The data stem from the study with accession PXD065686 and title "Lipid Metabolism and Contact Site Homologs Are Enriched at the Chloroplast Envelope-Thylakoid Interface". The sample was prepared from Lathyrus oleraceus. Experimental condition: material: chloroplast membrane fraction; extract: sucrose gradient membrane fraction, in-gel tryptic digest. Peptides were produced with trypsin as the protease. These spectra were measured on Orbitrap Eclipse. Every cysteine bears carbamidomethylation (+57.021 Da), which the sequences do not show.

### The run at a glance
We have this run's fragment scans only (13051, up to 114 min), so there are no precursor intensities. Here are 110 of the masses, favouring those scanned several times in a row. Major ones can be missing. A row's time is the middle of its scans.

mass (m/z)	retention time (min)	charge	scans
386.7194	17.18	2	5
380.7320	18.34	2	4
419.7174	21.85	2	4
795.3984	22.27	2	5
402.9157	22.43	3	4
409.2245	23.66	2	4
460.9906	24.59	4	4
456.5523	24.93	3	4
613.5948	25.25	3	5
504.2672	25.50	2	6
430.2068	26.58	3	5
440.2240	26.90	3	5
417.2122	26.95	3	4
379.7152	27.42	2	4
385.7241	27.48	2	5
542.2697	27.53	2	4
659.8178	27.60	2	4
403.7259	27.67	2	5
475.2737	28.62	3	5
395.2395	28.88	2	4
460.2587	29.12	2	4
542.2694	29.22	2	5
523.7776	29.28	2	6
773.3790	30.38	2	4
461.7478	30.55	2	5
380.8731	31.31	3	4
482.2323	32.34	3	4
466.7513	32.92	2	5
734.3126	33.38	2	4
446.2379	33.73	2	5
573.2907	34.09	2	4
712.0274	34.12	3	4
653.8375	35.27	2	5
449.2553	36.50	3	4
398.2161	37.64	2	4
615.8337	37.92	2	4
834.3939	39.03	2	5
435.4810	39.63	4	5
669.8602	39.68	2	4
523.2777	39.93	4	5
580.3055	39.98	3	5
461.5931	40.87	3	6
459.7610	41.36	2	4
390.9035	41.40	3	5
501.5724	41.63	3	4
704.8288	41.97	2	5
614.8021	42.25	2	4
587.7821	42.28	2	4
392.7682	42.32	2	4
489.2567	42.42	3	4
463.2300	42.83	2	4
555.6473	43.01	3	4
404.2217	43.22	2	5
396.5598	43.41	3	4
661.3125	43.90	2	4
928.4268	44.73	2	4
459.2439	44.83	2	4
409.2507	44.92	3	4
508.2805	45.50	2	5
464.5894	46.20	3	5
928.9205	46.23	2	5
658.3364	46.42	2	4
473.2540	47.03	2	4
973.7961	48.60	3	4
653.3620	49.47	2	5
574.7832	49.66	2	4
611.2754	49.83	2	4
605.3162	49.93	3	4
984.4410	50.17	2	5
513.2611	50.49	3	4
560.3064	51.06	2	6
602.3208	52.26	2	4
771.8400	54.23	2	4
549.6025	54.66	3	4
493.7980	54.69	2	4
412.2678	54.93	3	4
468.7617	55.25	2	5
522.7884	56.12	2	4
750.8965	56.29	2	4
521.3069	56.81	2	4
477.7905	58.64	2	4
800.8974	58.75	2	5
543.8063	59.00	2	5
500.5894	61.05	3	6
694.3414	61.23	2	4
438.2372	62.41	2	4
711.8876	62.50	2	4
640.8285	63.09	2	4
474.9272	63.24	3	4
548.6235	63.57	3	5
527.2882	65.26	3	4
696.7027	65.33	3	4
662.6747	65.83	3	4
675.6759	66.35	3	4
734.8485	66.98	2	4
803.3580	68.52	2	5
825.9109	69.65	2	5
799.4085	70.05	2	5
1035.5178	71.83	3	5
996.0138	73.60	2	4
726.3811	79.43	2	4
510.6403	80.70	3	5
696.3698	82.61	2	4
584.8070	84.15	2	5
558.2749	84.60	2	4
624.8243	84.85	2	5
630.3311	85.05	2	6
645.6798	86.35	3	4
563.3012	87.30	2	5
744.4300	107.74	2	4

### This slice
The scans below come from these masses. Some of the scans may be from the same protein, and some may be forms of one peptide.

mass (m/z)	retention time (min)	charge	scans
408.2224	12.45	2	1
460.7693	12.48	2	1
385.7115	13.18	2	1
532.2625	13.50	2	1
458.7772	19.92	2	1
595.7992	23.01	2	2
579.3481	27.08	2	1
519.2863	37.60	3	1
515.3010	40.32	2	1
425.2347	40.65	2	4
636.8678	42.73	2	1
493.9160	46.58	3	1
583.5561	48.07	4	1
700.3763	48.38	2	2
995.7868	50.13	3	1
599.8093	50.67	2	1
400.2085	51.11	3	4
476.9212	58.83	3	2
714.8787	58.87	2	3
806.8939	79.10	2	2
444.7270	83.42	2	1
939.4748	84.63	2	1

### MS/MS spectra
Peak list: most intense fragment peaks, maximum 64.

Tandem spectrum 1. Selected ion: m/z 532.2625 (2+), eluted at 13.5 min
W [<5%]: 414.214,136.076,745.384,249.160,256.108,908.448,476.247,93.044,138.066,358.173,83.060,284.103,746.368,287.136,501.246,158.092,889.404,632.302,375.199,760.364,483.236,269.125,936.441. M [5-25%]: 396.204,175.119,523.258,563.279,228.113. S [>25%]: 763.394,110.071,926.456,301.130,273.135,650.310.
Fragment annotation: 175.119 is y1 +R; 375.199 is y3 +AE; 476.247 is y4 +T; 563.279 is y5 +S; 650.310 is y6 +S; 763.394 is y7 +L; 926.456 is y8 +Y; 301.130 is b2 +HY; 414.214 is b3 +L; 501.246 is b4 +S; 760.364 is b7 +STA; 889.404 is b8 +E; 158.092 is y1-NH3; 287.136 is y2-NH3; 358.173 is y3-NH3; 632.302 is y6-H2O; 745.384 is y7-H2O; 746.368 is y7-NH3; 908.448 is y8-H2O; 396.204 is b3-H2O; 483.236 is b4-H2O; 273.135 is a2; 523.258 is precursor-H2O++; 110.071 is imm(H); 136.076 is imm(Y)
ID: HYLSSTAER - 0.99

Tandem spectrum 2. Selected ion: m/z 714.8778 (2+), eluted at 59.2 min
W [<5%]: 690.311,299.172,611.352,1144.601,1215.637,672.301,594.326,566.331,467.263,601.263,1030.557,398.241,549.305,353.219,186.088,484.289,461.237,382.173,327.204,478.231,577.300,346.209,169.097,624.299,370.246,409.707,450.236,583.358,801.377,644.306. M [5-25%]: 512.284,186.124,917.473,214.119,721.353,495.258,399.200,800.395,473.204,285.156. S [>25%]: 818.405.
Fragment annotation: 346.209 is y3 +QAK; 461.237 is y4 +D; 624.299 is y5 +Y; 721.353 is y6 +P; 818.405 is y7 +P; 409.707 is y7++; 917.473 is y8 +V; 1030.557 is y9 +L; 1144.601 is y10 +N; 1215.637 is y11 +A; 214.119 is b2 +NV; 285.156 is b3 +A; 399.200 is b4 +N; 512.284 is b5 +L; 611.352 is b6 +V; 800.395 is y7-H2O; 801.377 is y7-NH3; 450.236 is y8-H2O++; 382.173 is b4-NH3; 495.258 is b5-NH3; 594.326 is b6-NH3; 186.124 is a2; 484.289 is a5; 583.358 is a6; 186.088 is internal AN; 299.172 is internal ANL; 327.204 is internal NLV; 398.241 is internal VANL; 473.204 is internal PPYD; 601.263 is internal PPYDQ; 672.301 is internal PPYDQA
ID: NVANLVPPYDQAK - 0.99

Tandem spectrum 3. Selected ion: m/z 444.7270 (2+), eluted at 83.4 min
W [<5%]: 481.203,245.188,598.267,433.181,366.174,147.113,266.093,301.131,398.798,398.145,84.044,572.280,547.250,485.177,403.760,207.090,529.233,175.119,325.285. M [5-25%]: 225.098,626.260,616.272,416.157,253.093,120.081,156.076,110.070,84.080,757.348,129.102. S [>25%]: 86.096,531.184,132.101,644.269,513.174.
Fragment annotation: 132.101 is y1 +L; 245.188 is y2 +L; 253.093 is b2 +N[+0.9840]H; 416.157 is b3 +Y; 531.184 is b4 +D; 266.093 is b4++; 644.269 is b5 +L; 757.348 is b6 +L; 398.145 is b3-H2O; 513.174 is b4-H2O; 626.260 is b5-H2O; 225.098 is a2; 616.272 is a5; 301.131 is internal HY; 86.096 is imm(L/I); 110.070 is imm(H)
ID: N[+0.9840]HYDLLL - 0.98

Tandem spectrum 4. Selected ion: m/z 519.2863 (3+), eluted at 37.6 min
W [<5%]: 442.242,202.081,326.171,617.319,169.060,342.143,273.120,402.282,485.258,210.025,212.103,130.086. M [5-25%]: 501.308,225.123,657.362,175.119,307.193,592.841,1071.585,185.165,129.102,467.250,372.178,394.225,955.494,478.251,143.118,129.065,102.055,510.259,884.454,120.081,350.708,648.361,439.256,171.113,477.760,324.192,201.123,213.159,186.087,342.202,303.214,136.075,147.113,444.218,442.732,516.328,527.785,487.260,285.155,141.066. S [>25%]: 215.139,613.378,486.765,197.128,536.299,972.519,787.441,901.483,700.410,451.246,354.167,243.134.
Fragment annotation: 175.119 is y1 +R; 303.214 is y2 +K; 402.282 is y3 +V; 516.328 is y4 +N; 613.378 is y5 +P; 307.193 is y5++; 700.410 is y6 +S; 350.708 is y6++; 787.441 is y7 +S; 394.225 is y7++; 901.483 is y8 +N; 451.246 is y8++; 972.519 is y9 +A; 486.765 is y9++; 1071.585 is y10 +V; 536.299 is y10++; 592.841 is y11++ +I; 657.362 is y12++ +E; 243.134 is b2 +EI; 372.178 is b3 +E; 485.258 is b4 +I; 884.454 is y8-NH3; 442.242 is y8-H2O++; 442.732 is y8-NH3++; 955.494 is y9-NH3; 477.760 is y9-H2O++; 478.251 is y9-NH3++; 527.785 is y10-NH3++; 648.361 is y12-H2O++; 225.123 is b2-H2O; 354.167 is b3-H2O; 467.250 is b4-H2O; 102.055 is a1; 215.139 is a2; 143.118 is internal VA-CO; 171.113 is internal VA; 185.165 is internal IV-CO; 186.087 is internal AN; 202.081 is internal NS; 212.103 is internal PN; 213.159 is internal IV; 273.120 is internal ANS; 285.155 is internal VAN; 324.192 is internal EIV-H2O; 342.202 is internal EIV
ID: EIEIVANSSPNVKR - 0.99

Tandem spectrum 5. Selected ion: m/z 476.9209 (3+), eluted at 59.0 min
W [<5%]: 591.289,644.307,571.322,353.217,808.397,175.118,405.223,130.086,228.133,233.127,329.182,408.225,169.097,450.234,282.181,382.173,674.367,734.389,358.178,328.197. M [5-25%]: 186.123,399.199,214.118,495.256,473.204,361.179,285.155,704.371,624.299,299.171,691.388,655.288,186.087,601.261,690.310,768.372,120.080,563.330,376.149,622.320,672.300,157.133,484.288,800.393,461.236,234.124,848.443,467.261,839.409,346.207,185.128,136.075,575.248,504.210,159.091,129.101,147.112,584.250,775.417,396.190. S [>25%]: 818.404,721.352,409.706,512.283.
The same neutral mass as scan 2, in a different charge state and at about the same time. Recurring here: that scan's b4, b5, y3, y4, y5, y6, y7 and y7++.
Fragment annotation: 147.112 is y1 +K; 346.207 is y3 +QA; 461.236 is y4 +D; 624.299 is y5 +Y; 721.352 is y6 +P; 361.179 is y6++; 818.404 is y7 +P; 409.706 is y7++; 214.118 is b2 +NV; 285.155 is b3 +A; 399.199 is b4 +N; 512.283 is b5 +L; 129.101 is y1-H2O; 130.086 is y1-NH3; 328.197 is y3-H2O; 329.182 is y3-NH3; 800.393 is y7-H2O; 450.234 is y8-H2O++; 382.173 is b4-NH3; 495.256 is b5-NH3; 186.123 is a2; 484.288 is a5; 186.087 is internal AN; 228.133 is internal NL; 299.171 is internal ANL; 358.178 is internal PPY; 376.149 is internal PYD; 473.204 is internal PPYD; 504.210 is internal PYDQ; 575.248 is internal PYDQA; 601.261 is internal PPYDQ; 672.300 is internal PPYDQA; 136.075 is imm(Y)
ID: NVANLVPPYDQAK - 0.99

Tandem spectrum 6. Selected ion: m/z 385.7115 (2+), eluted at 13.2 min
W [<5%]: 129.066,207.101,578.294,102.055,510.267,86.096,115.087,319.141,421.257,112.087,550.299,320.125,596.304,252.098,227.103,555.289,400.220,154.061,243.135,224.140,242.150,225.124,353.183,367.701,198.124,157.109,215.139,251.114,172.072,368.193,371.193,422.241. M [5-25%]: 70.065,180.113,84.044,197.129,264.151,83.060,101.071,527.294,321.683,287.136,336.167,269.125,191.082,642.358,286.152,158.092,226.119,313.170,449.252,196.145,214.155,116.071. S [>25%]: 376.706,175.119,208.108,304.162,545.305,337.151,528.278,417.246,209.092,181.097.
Fragment annotation: 175.119 is y1 +R; 304.162 is y2 +E; 417.246 is y3 +I; 545.305 is y5 +AG; 642.358 is y6 +P; 321.683 is y6++; 226.119 is b2 +QP; 596.304 is b6; 157.109 is y1-H2O; 158.092 is y1-NH3; 286.152 is y2-H2O; 287.136 is y2-NH3; 400.220 is y3-NH3; 527.294 is y5-H2O; 528.278 is y5-NH3; 264.151 is y5-H2O++; 313.170 is y6-NH3++; 208.108 is b2-H2O; 209.092 is b2-NH3; 336.167 is b4-H2O; 337.151 is b4-NH3; 449.252 is b5-H2O; 578.294 is b6-H2O; 101.071 is a1; 198.124 is a2; 376.706 is precursor-H2O++; 129.066 is internal AG; 215.139 is internal IE-CO; 225.124 is internal IE-H2O; 242.150 is internal AGI; 243.135 is internal IE; 371.193 is internal AGIE; 70.065 is imm(P); 84.044 is imm(E-H2O); 86.096 is imm(L/I); 102.055 is imm(E); 112.087 is imm(R-NH3)
ID: QPAGIER - 0.98

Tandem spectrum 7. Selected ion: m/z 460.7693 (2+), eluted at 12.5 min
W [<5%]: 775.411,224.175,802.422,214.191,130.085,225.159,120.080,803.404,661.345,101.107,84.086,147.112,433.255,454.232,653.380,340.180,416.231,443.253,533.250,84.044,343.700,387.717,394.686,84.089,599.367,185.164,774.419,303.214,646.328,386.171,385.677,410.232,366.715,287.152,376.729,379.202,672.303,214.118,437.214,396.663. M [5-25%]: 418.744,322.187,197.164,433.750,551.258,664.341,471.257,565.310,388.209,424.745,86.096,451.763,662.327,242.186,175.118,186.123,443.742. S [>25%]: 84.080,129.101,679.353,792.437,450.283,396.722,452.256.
Fragment annotation: 147.112 is y1 +K; 303.214 is y2 +R; 450.283 is y3 +F; 565.310 is y4 +D; 679.353 is y5 +N; 340.180 is y5++; 792.437 is y6 +I; 396.722 is y6++; 242.186 is b2 +KI; 471.257 is b4 +ND; 774.419 is b6 +FR; 387.717 is b6++; 129.101 is y1-H2O; 130.085 is y1-NH3; 433.255 is y3-NH3; 661.345 is y5-H2O; 662.327 is y5-NH3; 775.411 is y6-NH3; 388.209 is y6-NH3++; 224.175 is b2-H2O; 225.159 is b2-NH3; 454.232 is b4-NH3; 379.202 is b6-NH3++; 101.107 is a1; 214.191 is a2; 451.763 is precursor-H2O++; 452.256 is precursor-NH3++; 533.250 is internal NDFR; 84.080 is imm(K-NH3); 86.096 is imm(L/I); 120.080 is imm(F)
ID: KINDFRK - 0.99

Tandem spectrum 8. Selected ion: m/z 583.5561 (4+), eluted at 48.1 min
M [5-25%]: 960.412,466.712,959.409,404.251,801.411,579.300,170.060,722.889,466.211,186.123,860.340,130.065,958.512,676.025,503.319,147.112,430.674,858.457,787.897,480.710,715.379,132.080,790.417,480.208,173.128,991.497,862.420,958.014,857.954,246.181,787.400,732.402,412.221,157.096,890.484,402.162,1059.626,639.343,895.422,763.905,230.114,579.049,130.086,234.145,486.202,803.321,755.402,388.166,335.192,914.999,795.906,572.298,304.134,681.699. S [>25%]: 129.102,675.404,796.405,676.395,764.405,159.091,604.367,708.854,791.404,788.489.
Fragment annotation: none made
ID: no confident match
Part of the spectrum fits: GVM[+15.9949]M[+15.9949]THGNVLATVSAVK [z=3] - 147.112 is y1; 157.096 is b2; 246.181 is y2; 304.134 is b3; 404.251 is y4; 503.319 is y5; 604.367 is y6; 675.404 is y7; 788.489 is y8; 860.340 is b8; 959.409 is b9

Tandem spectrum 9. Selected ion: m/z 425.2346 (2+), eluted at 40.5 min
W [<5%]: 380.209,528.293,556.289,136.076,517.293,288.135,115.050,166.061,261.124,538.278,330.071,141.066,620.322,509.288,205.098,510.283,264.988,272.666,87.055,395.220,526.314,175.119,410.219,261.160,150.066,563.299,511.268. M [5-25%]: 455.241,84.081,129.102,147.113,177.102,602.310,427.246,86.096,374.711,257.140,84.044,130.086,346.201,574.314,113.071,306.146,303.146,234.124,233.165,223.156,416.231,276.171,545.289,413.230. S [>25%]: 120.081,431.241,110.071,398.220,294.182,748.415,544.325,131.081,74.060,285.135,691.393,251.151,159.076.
Fragment annotation: 147.113 is y1 +K; 294.182 is y2 +F; 431.241 is y3 +H; 544.325 is y4 +L; 272.666 is y4++; 691.393 is y5 +F; 346.201 is y5++; 748.415 is y6 +G; 374.711 is y6++; 159.076 is b2 +TG; 306.146 is b3 +F; 556.289 is b5 +LH; 129.102 is y1-H2O; 130.086 is y1-NH3; 276.171 is y2-H2O; 413.230 is y3-H2O; 526.314 is y4-H2O; 141.066 is b2-H2O; 288.135 is b3-H2O; 538.278 is b5-H2O; 74.060 is a1; 131.081 is a2; 528.293 is a5; 416.231 is precursor-H2O++; 177.102 is internal GF-CO; 205.098 is internal GF; 223.156 is internal LH-CO; 233.165 is internal FL-CO; 251.151 is internal LH; 257.140 is internal HF-CO; 261.160 is internal FL; 285.135 is internal HF; 398.220 is internal FLH; 455.241 is internal GFLH; 545.289 is internal FLHF; 84.081 is imm(K-NH3); 86.096 is imm(L/I); 110.071 is imm(H); 120.081 is imm(F)
ID: TGFLHFK - 0.99

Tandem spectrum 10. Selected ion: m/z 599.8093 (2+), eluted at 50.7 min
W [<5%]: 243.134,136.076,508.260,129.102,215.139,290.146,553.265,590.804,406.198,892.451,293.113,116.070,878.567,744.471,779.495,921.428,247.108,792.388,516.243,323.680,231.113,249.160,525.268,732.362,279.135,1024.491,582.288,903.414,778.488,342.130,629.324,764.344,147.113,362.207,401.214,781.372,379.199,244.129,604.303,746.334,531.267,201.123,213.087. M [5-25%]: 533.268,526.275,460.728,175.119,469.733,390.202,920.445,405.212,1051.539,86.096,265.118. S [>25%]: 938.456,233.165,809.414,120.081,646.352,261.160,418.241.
Fragment annotation: 175.119 is y1 +R; 290.146 is y2 +D; 418.241 is y3 +K; 533.268 is y4 +D; 646.352 is y5 +L; 323.680 is y5++; 809.414 is y6 +Y; 405.212 is y6++; 938.456 is y7 +E; 469.733 is y7++; 1051.539 is y8 +L; 526.275 is y8++; 261.160 is b2 +FL; 390.202 is b3 +E; 553.265 is b4 +Y; 781.372 is b6 +LD; 1024.491 is b8 +KD; 401.214 is y3-NH3; 516.243 is y4-NH3; 629.324 is y5-NH3; 792.388 is y6-NH3; 920.445 is y7-H2O; 921.428 is y7-NH3; 460.728 is y7-H2O++; 892.451 is b7-NH3; 233.165 is a2; 362.207 is a3; 525.268 is a4; 590.804 is precursor-H2O++; 215.139 is internal LE-CO; 243.134 is internal LE; 244.129 is internal DK; 265.118 is internal EY-CO; 293.113 is internal EY; 406.198 is internal LEY; 86.096 is imm(L/I); 120.081 is imm(F); 136.076 is imm(Y)
ID: FLEYLDKDR - 0.99

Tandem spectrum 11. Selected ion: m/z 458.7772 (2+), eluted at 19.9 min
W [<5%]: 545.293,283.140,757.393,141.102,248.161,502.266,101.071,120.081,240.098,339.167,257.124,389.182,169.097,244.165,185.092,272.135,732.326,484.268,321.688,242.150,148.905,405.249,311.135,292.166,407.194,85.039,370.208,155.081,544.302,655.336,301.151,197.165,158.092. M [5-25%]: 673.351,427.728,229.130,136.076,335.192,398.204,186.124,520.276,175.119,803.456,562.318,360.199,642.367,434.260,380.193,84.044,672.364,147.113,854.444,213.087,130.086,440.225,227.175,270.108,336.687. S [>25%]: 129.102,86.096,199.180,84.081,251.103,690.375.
Fragment annotation: 147.113 is y1 +K; 248.161 is y2 +T; 335.192 is y3 +S; 434.260 is y4 +V; 562.318 is y5 +Q; 690.375 is y6 +Q; 803.456 is y7 +L; 227.175 is b2 +LL; 129.102 is y1-H2O; 130.086 is y1-NH3; 545.293 is y5-NH3; 672.364 is y6-H2O; 673.351 is y6-NH3; 336.687 is y6-H2O++; 199.180 is a2; 370.208 is internal LQQ; 84.044 is imm(Q-NH3); 84.081 is imm(K-NH3); 86.096 is imm(L/I); 101.071 is imm(Q)
ID: LLQQVSTK - 0.99
Probable second peptide in the scan: DYKIPDGKPANR [z=3] - 175.119 is y1; 360.199 is y3; 407.194 is b3; 520.276 is b4; 642.367 is y6; 757.393 is y7; 854.444 is y8

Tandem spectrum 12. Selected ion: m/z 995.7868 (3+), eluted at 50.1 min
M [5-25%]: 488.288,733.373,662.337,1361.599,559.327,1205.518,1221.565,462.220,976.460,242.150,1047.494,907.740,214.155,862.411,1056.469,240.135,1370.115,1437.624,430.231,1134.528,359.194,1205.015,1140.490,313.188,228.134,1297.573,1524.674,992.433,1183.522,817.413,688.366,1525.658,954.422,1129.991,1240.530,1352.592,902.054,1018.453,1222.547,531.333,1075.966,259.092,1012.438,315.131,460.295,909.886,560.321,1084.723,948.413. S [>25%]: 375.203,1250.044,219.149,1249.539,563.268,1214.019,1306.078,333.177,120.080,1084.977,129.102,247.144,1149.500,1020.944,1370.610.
Fragment annotation: 333.177 is y3 +KAD; 462.220 is y4 +E; 563.268 is y5 +T; 662.337 is y6 +V; 733.373 is y7 +A; 862.411 is y8 +E; 976.460 is y9 +N; 1047.494 is y10 +A; 1134.528 is y11 +S; 1221.565 is y12 +S; 1437.624 is y14 +SE; 1524.674 is y15 +S; 992.433 is y19++; 1020.944 is y20++ +G; 1056.469 is y21++ +A; 1084.977 is y22++ +G; 1149.500 is y23++ +E; 1214.019 is y24++ +E; 1249.539 is y25++ +A; 1306.078 is y26++ +L; 1370.115 is y27++ +Q; 247.144 is b2 +FV; 375.203 is b3 +Q; 488.288 is b4 +L; 559.327 is b5 +A; 688.366 is b6 +E; 817.413 is b7 +E; 1012.438 is y20-NH3++; 1075.966 is y22-H2O++; 1140.490 is y23-H2O++; 1205.015 is y24-H2O++; 1205.518 is y24-NH3++; 1240.530 is y25-H2O++; 1297.573 is y26-NH3++; 1361.599 is y27-NH3++; 219.149 is a2; 460.295 is a4; 531.333 is a5; 214.155 is internal QL-CO; 228.134 is internal VQ; 242.150 is internal QL; 259.092 is internal EE; 313.188 is internal QLA; 315.131 is internal ANE; 359.194 is internal TEK; 430.231 is internal TEKA; 120.080 is imm(F); 1250.044 is y25++ 13C; 1370.610 is y27++ 13C
ID: FVQLAEEGAGSEDKSSESSANEAVTEKAD - 0.99

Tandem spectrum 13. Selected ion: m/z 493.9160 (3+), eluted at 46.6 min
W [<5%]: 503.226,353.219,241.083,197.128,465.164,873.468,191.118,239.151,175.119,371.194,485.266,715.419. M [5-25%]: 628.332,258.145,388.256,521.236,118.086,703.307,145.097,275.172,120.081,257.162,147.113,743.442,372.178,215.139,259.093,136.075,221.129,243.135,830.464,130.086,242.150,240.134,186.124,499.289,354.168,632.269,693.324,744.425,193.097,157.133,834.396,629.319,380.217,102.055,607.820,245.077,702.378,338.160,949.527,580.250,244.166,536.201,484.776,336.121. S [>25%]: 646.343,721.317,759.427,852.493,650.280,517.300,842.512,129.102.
Fragment annotation: 147.113 is y1 +K; 275.172 is y2 +Q; 388.256 is y3 +L; 517.300 is y4 +E; 646.343 is y5 +E; 759.427 is y6 +I; 380.217 is y6++; 830.464 is y7 +A; 186.124 is b2 +GK; 521.236 is b5 +GYD; 650.280 is b6 +E; 721.317 is b7 +A; 834.396 is b8 +I; 129.102 is y1-H2O; 130.086 is y1-NH3; 257.162 is y2-H2O; 258.145 is y2-NH3; 499.289 is y4-H2O; 628.332 is y5-H2O; 629.319 is y5-NH3; 503.226 is b5-H2O; 632.269 is b6-H2O; 703.307 is b7-H2O; 693.324 is a7; 215.139 is internal IE-CO; 241.083 is internal EE-H2O; 242.150 is internal LQ; 243.135 is internal IE; 245.077 is internal DE; 259.093 is internal EE; 336.121 is internal GYD; 354.168 is internal IEE-H2O; 371.194 is internal ELQ; 372.178 is internal IEE; 465.164 is internal GYDE; 102.055 is imm(E); 136.075 is imm(Y)
ID: GKGYDEAIEELQK - 0.99

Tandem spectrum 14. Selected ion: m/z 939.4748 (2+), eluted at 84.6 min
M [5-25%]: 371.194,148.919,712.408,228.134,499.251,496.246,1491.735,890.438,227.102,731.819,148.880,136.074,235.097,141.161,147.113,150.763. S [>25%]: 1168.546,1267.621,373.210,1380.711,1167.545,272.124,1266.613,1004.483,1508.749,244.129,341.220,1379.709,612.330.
Fragment annotation: none made
ID: no reliable match

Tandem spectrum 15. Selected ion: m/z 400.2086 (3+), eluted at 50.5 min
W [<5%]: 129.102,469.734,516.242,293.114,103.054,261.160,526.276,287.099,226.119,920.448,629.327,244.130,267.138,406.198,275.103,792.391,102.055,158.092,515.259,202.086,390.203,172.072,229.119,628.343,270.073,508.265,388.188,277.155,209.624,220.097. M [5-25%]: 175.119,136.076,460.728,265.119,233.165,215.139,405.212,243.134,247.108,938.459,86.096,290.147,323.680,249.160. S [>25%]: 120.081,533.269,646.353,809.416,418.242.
The same neutral mass as scan 10, in a different charge state and at about the same time. The peaks in common include scan 10's y4, y5, y5++, y6, y6++, y7, y7++ and y8++.
Fragment annotation: 175.119 is y1 +R; 290.147 is y2 +D; 418.242 is y3 +K; 209.624 is y3++; 533.269 is y4 +D; 267.138 is y4++; 646.353 is y5 +L; 323.680 is y5++; 809.416 is y6 +Y; 405.212 is y6++; 938.459 is y7 +E; 469.734 is y7++; 526.276 is y8++ +L; 261.160 is b2 +FL; 390.203 is b3 +E; 158.092 is y1-NH3; 515.259 is y4-H2O; 516.242 is y4-NH3; 628.343 is y5-H2O; 629.327 is y5-NH3; 792.391 is y6-NH3; 920.448 is y7-H2O; 460.728 is y7-H2O++; 233.165 is a2; 215.139 is internal LE-CO; 229.119 is internal LD; 243.134 is internal LE; 244.130 is internal DK; 249.160 is internal YL-CO; 265.119 is internal EY-CO; 275.103 is internal EY-H2O; 277.155 is internal YL; 293.114 is internal EY; 388.188 is internal LEY-H2O; 406.198 is internal LEY; 86.096 is imm(L/I); 102.055 is imm(E); 120.081 is imm(F); 136.076 is imm(Y)
ID: FLEYLDKDR - 0.99

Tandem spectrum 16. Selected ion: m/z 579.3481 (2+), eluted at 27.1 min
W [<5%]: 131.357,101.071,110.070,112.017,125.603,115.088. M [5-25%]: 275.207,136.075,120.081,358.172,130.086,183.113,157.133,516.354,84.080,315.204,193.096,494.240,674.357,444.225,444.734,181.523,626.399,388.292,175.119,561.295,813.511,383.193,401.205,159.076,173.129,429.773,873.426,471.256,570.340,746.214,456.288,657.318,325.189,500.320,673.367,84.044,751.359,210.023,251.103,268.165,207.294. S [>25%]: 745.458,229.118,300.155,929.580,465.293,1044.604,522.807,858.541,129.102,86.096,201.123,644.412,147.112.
Fragment annotation: 147.112 is y1 +K; 275.207 is y2 +K; 388.292 is y3 +I; 516.354 is y4 +Q; 644.412 is y5 +Q; 745.458 is y6 +T; 858.541 is y7 +L; 429.773 is y7++; 929.580 is y8 +A; 465.293 is y8++; 1044.604 is y9 +D; 522.807 is y9++; 229.118 is b2 +ID; 300.155 is b3 +A; 129.102 is y1-H2O; 130.086 is y1-NH3; 456.288 is y8-H2O++; 201.123 is a2; 570.340 is precursor-H2O++; 358.172 is internal TQQ; 401.205 is internal DALT; 471.256 is internal LTQQ; 84.044 is imm(Q-NH3); 84.080 is imm(K-NH3); 86.096 is imm(L/I); 101.071 is imm(Q)
ID: IDALTQQIKK - 0.99

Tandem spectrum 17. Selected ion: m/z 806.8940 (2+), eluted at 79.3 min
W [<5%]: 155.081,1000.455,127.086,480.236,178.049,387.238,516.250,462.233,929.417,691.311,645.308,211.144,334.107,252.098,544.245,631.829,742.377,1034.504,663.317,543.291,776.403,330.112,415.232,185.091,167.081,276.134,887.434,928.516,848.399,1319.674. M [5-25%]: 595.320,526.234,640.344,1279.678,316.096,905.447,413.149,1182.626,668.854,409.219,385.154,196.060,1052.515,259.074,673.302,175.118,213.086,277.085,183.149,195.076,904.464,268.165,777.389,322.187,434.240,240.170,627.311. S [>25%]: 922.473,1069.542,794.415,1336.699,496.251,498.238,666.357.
Fragment annotation: 175.118 is y1 +R; 322.187 is y2 +F; 409.219 is y3 +S; 496.251 is y4 +S; 595.320 is y5 +V; 666.357 is y6 +A; 794.415 is y7 +Q; 922.473 is y8 +Q; 1069.542 is y9 +F; 1182.626 is y10 +L; 1279.678 is y11 +P; 640.344 is y11++; 1336.699 is y12 +G; 668.854 is y12++; 742.377 is y13++ +M[+15.9949]; 277.085 is b2 +EM[+15.9949]; 334.107 is b3 +G; 544.245 is b5 +PL; 691.311 is b6 +F; 776.403 is y7-H2O; 777.389 is y7-NH3; 904.464 is y8-H2O; 905.447 is y8-NH3; 1052.515 is y9-NH3; 631.829 is y11-NH3++; 1319.674 is y12-NH3; 213.086 is b2-CH4SO; 259.074 is b2-H2O; 316.096 is b3-H2O; 413.149 is b4-H2O; 526.234 is b5-H2O; 627.311 is b6-CH4SO; 673.302 is b6-H2O; 929.417 is b8-H2O; 1000.455 is b9-H2O; 516.250 is a5; 663.317 is a6; 127.086 is internal GP-CO; 155.081 is internal GP; 183.149 is internal PL-CO; 211.144 is internal PL; 268.165 is internal GPL; 276.134 is internal FQ; 415.232 is internal GPLF
ID: EM[+15.9949]GPLFQQAVSSFR - 0.99

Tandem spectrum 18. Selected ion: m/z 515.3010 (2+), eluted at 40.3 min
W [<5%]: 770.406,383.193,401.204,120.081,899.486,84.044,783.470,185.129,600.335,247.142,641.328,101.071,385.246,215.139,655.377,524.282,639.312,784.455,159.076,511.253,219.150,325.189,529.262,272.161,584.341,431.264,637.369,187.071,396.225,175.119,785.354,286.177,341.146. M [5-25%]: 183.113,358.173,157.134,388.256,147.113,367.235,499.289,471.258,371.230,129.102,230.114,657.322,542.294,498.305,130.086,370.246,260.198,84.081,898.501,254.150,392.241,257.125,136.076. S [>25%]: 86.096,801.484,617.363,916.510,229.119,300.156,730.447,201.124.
Relative to scan 16, this peptide measures about 128.09 Da lighter. Shared peaks include that scan's b2, b3 and y1. Shifted by that mass: scan 16's y3 to 260.198 (y2 here), y4 to 388.256 (y3 here), y6 to 617.363 (y5 here), y7 to 730.447 (y6 here), y8 to 801.484 (y7 here).
Fragment annotation: 147.113 is y1 +K; 260.198 is y2 +I; 388.256 is y3 +Q; 617.363 is y5 +TQ; 730.447 is y6 +L; 801.484 is y7 +A; 916.510 is y8 +D; 229.119 is b2 +ID; 300.156 is b3 +A; 770.406 is b7; 129.102 is y1-H2O; 130.086 is y1-NH3; 370.246 is y3-H2O; 371.230 is y3-NH3; 498.305 is y4-H2O; 499.289 is y4-NH3; 600.335 is y5-NH3; 783.470 is y7-H2O; 784.455 is y7-NH3; 392.241 is y7-H2O++; 898.501 is y8-H2O; 899.486 is y8-NH3; 201.124 is a2; 272.161 is a3; 157.134 is internal AL-CO; 159.076 is internal DA-CO; 185.129 is internal AL; 187.071 is internal DA; 215.139 is internal LT; 230.114 is internal TQ; 257.125 is internal QQ; 286.177 is internal ALT; 358.173 is internal TQQ; 401.204 is internal DALT; 471.258 is internal LTQQ; 84.044 is imm(Q-NH3); 84.081 is imm(K-NH3); 86.096 is imm(L/I); 101.071 is imm(Q)
ID: IDALTQQIK - 0.99

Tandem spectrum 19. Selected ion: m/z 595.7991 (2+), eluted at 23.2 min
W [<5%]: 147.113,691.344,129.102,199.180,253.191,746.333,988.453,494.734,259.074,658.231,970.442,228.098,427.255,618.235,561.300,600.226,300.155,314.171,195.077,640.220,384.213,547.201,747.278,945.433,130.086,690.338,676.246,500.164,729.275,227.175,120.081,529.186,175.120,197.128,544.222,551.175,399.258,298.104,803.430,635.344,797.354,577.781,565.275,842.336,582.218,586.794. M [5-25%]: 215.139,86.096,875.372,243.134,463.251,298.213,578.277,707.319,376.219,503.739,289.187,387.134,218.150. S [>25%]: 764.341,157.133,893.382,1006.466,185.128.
Fragment annotation: 147.113 is y1 +K; 218.150 is y2 +A; 289.187 is y3 +A; 376.219 is y4 +S; 463.251 is y5 +S; 578.277 is y6 +D; 707.319 is y7 +E; 764.341 is y8 +G; 893.382 is y9 +E; 1006.466 is y10 +L; 503.739 is y10++; 185.128 is b2 +AI; 298.213 is b3 +L; 427.255 is b4 +E; 129.102 is y1-H2O; 130.086 is y1-NH3; 746.333 is y8-H2O; 875.372 is y9-H2O; 988.453 is y10-H2O; 494.734 is y10-H2O++; 157.133 is a2; 399.258 is a4; 586.794 is precursor-H2O++; 199.180 is internal IL-CO; 215.139 is internal LE-CO; 227.175 is internal IL; 243.134 is internal LE; 300.155 is internal LEG; 86.096 is imm(L/I)
ID: AILEGEDSSAAK - 0.99

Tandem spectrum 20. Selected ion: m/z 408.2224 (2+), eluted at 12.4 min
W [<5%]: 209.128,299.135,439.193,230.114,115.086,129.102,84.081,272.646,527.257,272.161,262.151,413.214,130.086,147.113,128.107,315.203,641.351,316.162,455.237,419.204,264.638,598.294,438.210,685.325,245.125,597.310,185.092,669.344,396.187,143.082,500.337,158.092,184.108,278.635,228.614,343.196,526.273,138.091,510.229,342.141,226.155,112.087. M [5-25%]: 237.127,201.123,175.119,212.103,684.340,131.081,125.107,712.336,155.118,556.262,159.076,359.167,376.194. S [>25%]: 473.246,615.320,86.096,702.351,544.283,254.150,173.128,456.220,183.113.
Fragment annotation: 175.119 is y1 +R; 262.151 is y2 +S; 376.194 is y3 +N; 473.246 is y4 +P; 237.127 is y4++; 544.283 is y5 +A; 272.646 is y5++; 615.320 is y6 +A; 702.351 is y7 +S; 201.123 is b2 +LS; 272.161 is b3 +A; 343.196 is b4 +A; 158.092 is y1-NH3; 245.125 is y2-NH3; 359.167 is y3-NH3; 455.237 is y4-H2O; 456.220 is y4-NH3; 228.614 is y4-NH3++; 526.273 is y5-H2O; 527.257 is y5-NH3; 597.310 is y6-H2O; 598.294 is y6-NH3; 684.340 is y7-H2O; 685.325 is y7-NH3; 183.113 is b2-H2O; 254.150 is b3-H2O; 173.128 is a2; 315.203 is a4; 115.086 is internal AA-CO; 131.081 is internal SA-CO; 143.082 is internal AA; 159.076 is internal SA; 184.108 is internal PN-CO; 212.103 is internal PN; 230.114 is internal SAA; 299.135 is internal PNS; 86.096 is imm(L/I); 112.087 is imm(R-NH3)
ID: LSAAPNSR - 0.99

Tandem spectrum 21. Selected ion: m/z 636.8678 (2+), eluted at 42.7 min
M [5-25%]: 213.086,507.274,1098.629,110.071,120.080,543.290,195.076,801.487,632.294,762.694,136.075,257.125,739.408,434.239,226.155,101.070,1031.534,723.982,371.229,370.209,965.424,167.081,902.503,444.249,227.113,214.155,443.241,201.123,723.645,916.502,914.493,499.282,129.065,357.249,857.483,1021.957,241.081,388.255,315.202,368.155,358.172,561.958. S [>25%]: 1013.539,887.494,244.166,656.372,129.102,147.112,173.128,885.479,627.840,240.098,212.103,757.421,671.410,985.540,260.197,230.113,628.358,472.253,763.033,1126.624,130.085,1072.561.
Relative to scan 18, this peptide measures about 243.13 Da heavier. Shared peaks include that scan's y1, y2, y3, y7 and y8. Shifted by that mass: scan 18's b2 to 472.253 (b4 here), b3 to 543.290 (b5 here), b7 to 1013.539 (b9 here).
Fragment annotation: 147.112 is y1 +K; 260.197 is y2 +I; 388.255 is y3 +Q; 801.487 is y7; 916.502 is y8 +D; 472.253 is b4; 543.290 is b5 +A; 656.372 is b6 +L; 757.421 is b7 +T; 885.479 is b8 +Q; 443.241 is b8++; 1013.539 is b9 +Q; 507.274 is b9++; 1126.624 is b10 +I; 129.102 is y1-H2O; 130.085 is y1-NH3; 371.229 is y3-NH3; 499.282 is y4-NH3; 227.113 is b2-NH3; 739.408 is b7-H2O; 370.209 is b7-H2O++; 434.239 is b8-H2O++; 857.483 is a8; 985.540 is a9; 1098.629 is a10; 628.358 is precursor-NH3++; 358.172 is internal TQQ; 101.070 is imm(Q)
ID: SRIDALTQQIK - 0.99

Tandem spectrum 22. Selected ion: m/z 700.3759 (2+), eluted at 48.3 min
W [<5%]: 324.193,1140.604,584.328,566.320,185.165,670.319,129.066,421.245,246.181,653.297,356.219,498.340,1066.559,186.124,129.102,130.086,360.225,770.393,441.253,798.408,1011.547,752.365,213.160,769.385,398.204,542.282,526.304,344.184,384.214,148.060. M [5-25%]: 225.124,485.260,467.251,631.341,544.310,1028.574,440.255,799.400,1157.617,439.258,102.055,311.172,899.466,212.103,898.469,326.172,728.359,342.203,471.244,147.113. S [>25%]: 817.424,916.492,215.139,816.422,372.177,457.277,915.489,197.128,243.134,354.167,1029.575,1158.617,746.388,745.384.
Against scan 4, this peptide measures about 156.10 Da lighter. Recurring here: that scan's b2, b3 and b4. Moved by the same mass: scan 4's y2 to 147.113 (y1 here), y3 to 246.181 (y2 here), y4 to 360.225 (y3 here), y5 to 457.277 (y4 here), y6 to 544.310 (y5 here).
Fragment annotation: 147.113 is y1 +K; 246.181 is y2 +V; 360.225 is y3 +N; 457.277 is y4 +P; 544.310 is y5 +S; 631.341 is y6 +S; 745.384 is y7 +N; 816.422 is y8 +A; 915.489 is y9 +V; 1028.574 is y10 +I; 1157.617 is y11 +E; 243.134 is b2 +EI; 372.177 is b3 +E; 485.260 is b4 +I; 584.328 is b5 +V; 129.102 is y1-H2O; 130.086 is y1-NH3; 440.255 is y4-NH3; 526.304 is y5-H2O; 728.359 is y7-NH3; 798.408 is y8-H2O; 799.400 is y8-NH3; 898.469 is y9-NH3; 1011.547 is y10-NH3; 225.124 is b2-H2O; 354.167 is b3-H2O; 467.251 is b4-H2O; 566.320 is b5-H2O; 102.055 is a1; 215.139 is a2; 344.184 is a3; 185.165 is internal IV-CO; 212.103 is internal PN; 213.160 is internal IV; 311.172 is internal PNV; 324.193 is internal EIV-H2O; 342.203 is internal EIV; 356.219 is internal IEI; 398.204 is internal SPNV; 899.466 is y9-NH3 13C
ID: EIEIVANSSPNVK - 0.99

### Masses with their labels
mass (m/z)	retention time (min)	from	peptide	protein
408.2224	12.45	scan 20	LSAAPNSR	ACCA
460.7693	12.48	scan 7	KINDFRK	ACCA
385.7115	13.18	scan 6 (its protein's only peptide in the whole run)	QPAGIER	Uncharacterized protein (A0A9D5BEU9) (rests on one peptide)
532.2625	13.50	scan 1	HYLSSTAER	PsbP domain-containing protein 5 (A0A9D5AFB2)
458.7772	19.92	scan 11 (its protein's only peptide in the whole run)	LLQQVSTK	DUF3598 domain-containing protein (A0A9D5GVJ3) (rests on one peptide)
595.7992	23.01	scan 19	AILEGEDSSAAK	a variant or close relative of ACCA
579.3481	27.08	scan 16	IDALTQQIKK	ACCA
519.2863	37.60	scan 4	EIEIVANSSPNVKR	ACCA
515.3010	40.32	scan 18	IDALTQQIK	ACCA
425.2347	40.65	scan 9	TGFLHFK	Carbonic anhydrase, chloroplastic (P17067)
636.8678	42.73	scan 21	SRIDALTQQIK	ACCA
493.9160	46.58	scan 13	GKGYDEAIEELQK	Carbonic anhydrase, chloroplastic (P17067)
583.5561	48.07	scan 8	unknown	-
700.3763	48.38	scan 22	EIEIVANSSPNVK	ACCA
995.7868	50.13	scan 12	FVQLAEEGAGSEDKSSESSANEAVTEKAD	RRM domain-containing protein (A0A9D4WMP7)
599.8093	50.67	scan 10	FLEYLDKDR	ATP-dependent zinc metalloprotease FTSH 2 (A0A9D4ZU44)
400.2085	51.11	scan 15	FLEYLDKDR	ATP-dependent zinc metalloprotease FTSH 2 (A0A9D4ZU44)
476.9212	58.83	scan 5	NVANLVPPYDQAK	Carbonic anhydrase, chloroplastic (P17067)
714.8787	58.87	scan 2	NVANLVPPYDQAK	Carbonic anhydrase, chloroplastic (P17067)
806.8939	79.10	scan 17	EM[+15.9949]GPLFQQAVSSFR	PsbP domain-containing protein 5 (A0A9D5AFB2)
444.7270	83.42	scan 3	N[+0.9840]HYDLLL	Ubiquitin thioesterase OTU (A0A9D5A1K7)
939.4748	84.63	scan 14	unknown	-

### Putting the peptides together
- Scans 1 and 17: 2 peptides of PsbP domain-containing protein 5 (KIW84_050957, A0A9D5AFB2). These scans cover residues 415-423 and 441-454 of its 473 residues.
- Scans 2, 5, 9 and 13: 3 peptides of Carbonic anhydrase, chloroplastic (P17067). These scans cover residues 71-83, 126-132 and 182-194 of its 328 residues.
- Scans 4, 7, 16, 18, 19, 20, 21 and 22: 8 peptides of Acetyl-coenzyme A carboxylase carboxyl transferase subunit alpha, chloroplastic (ACCA, Q41008) or of its close relatives.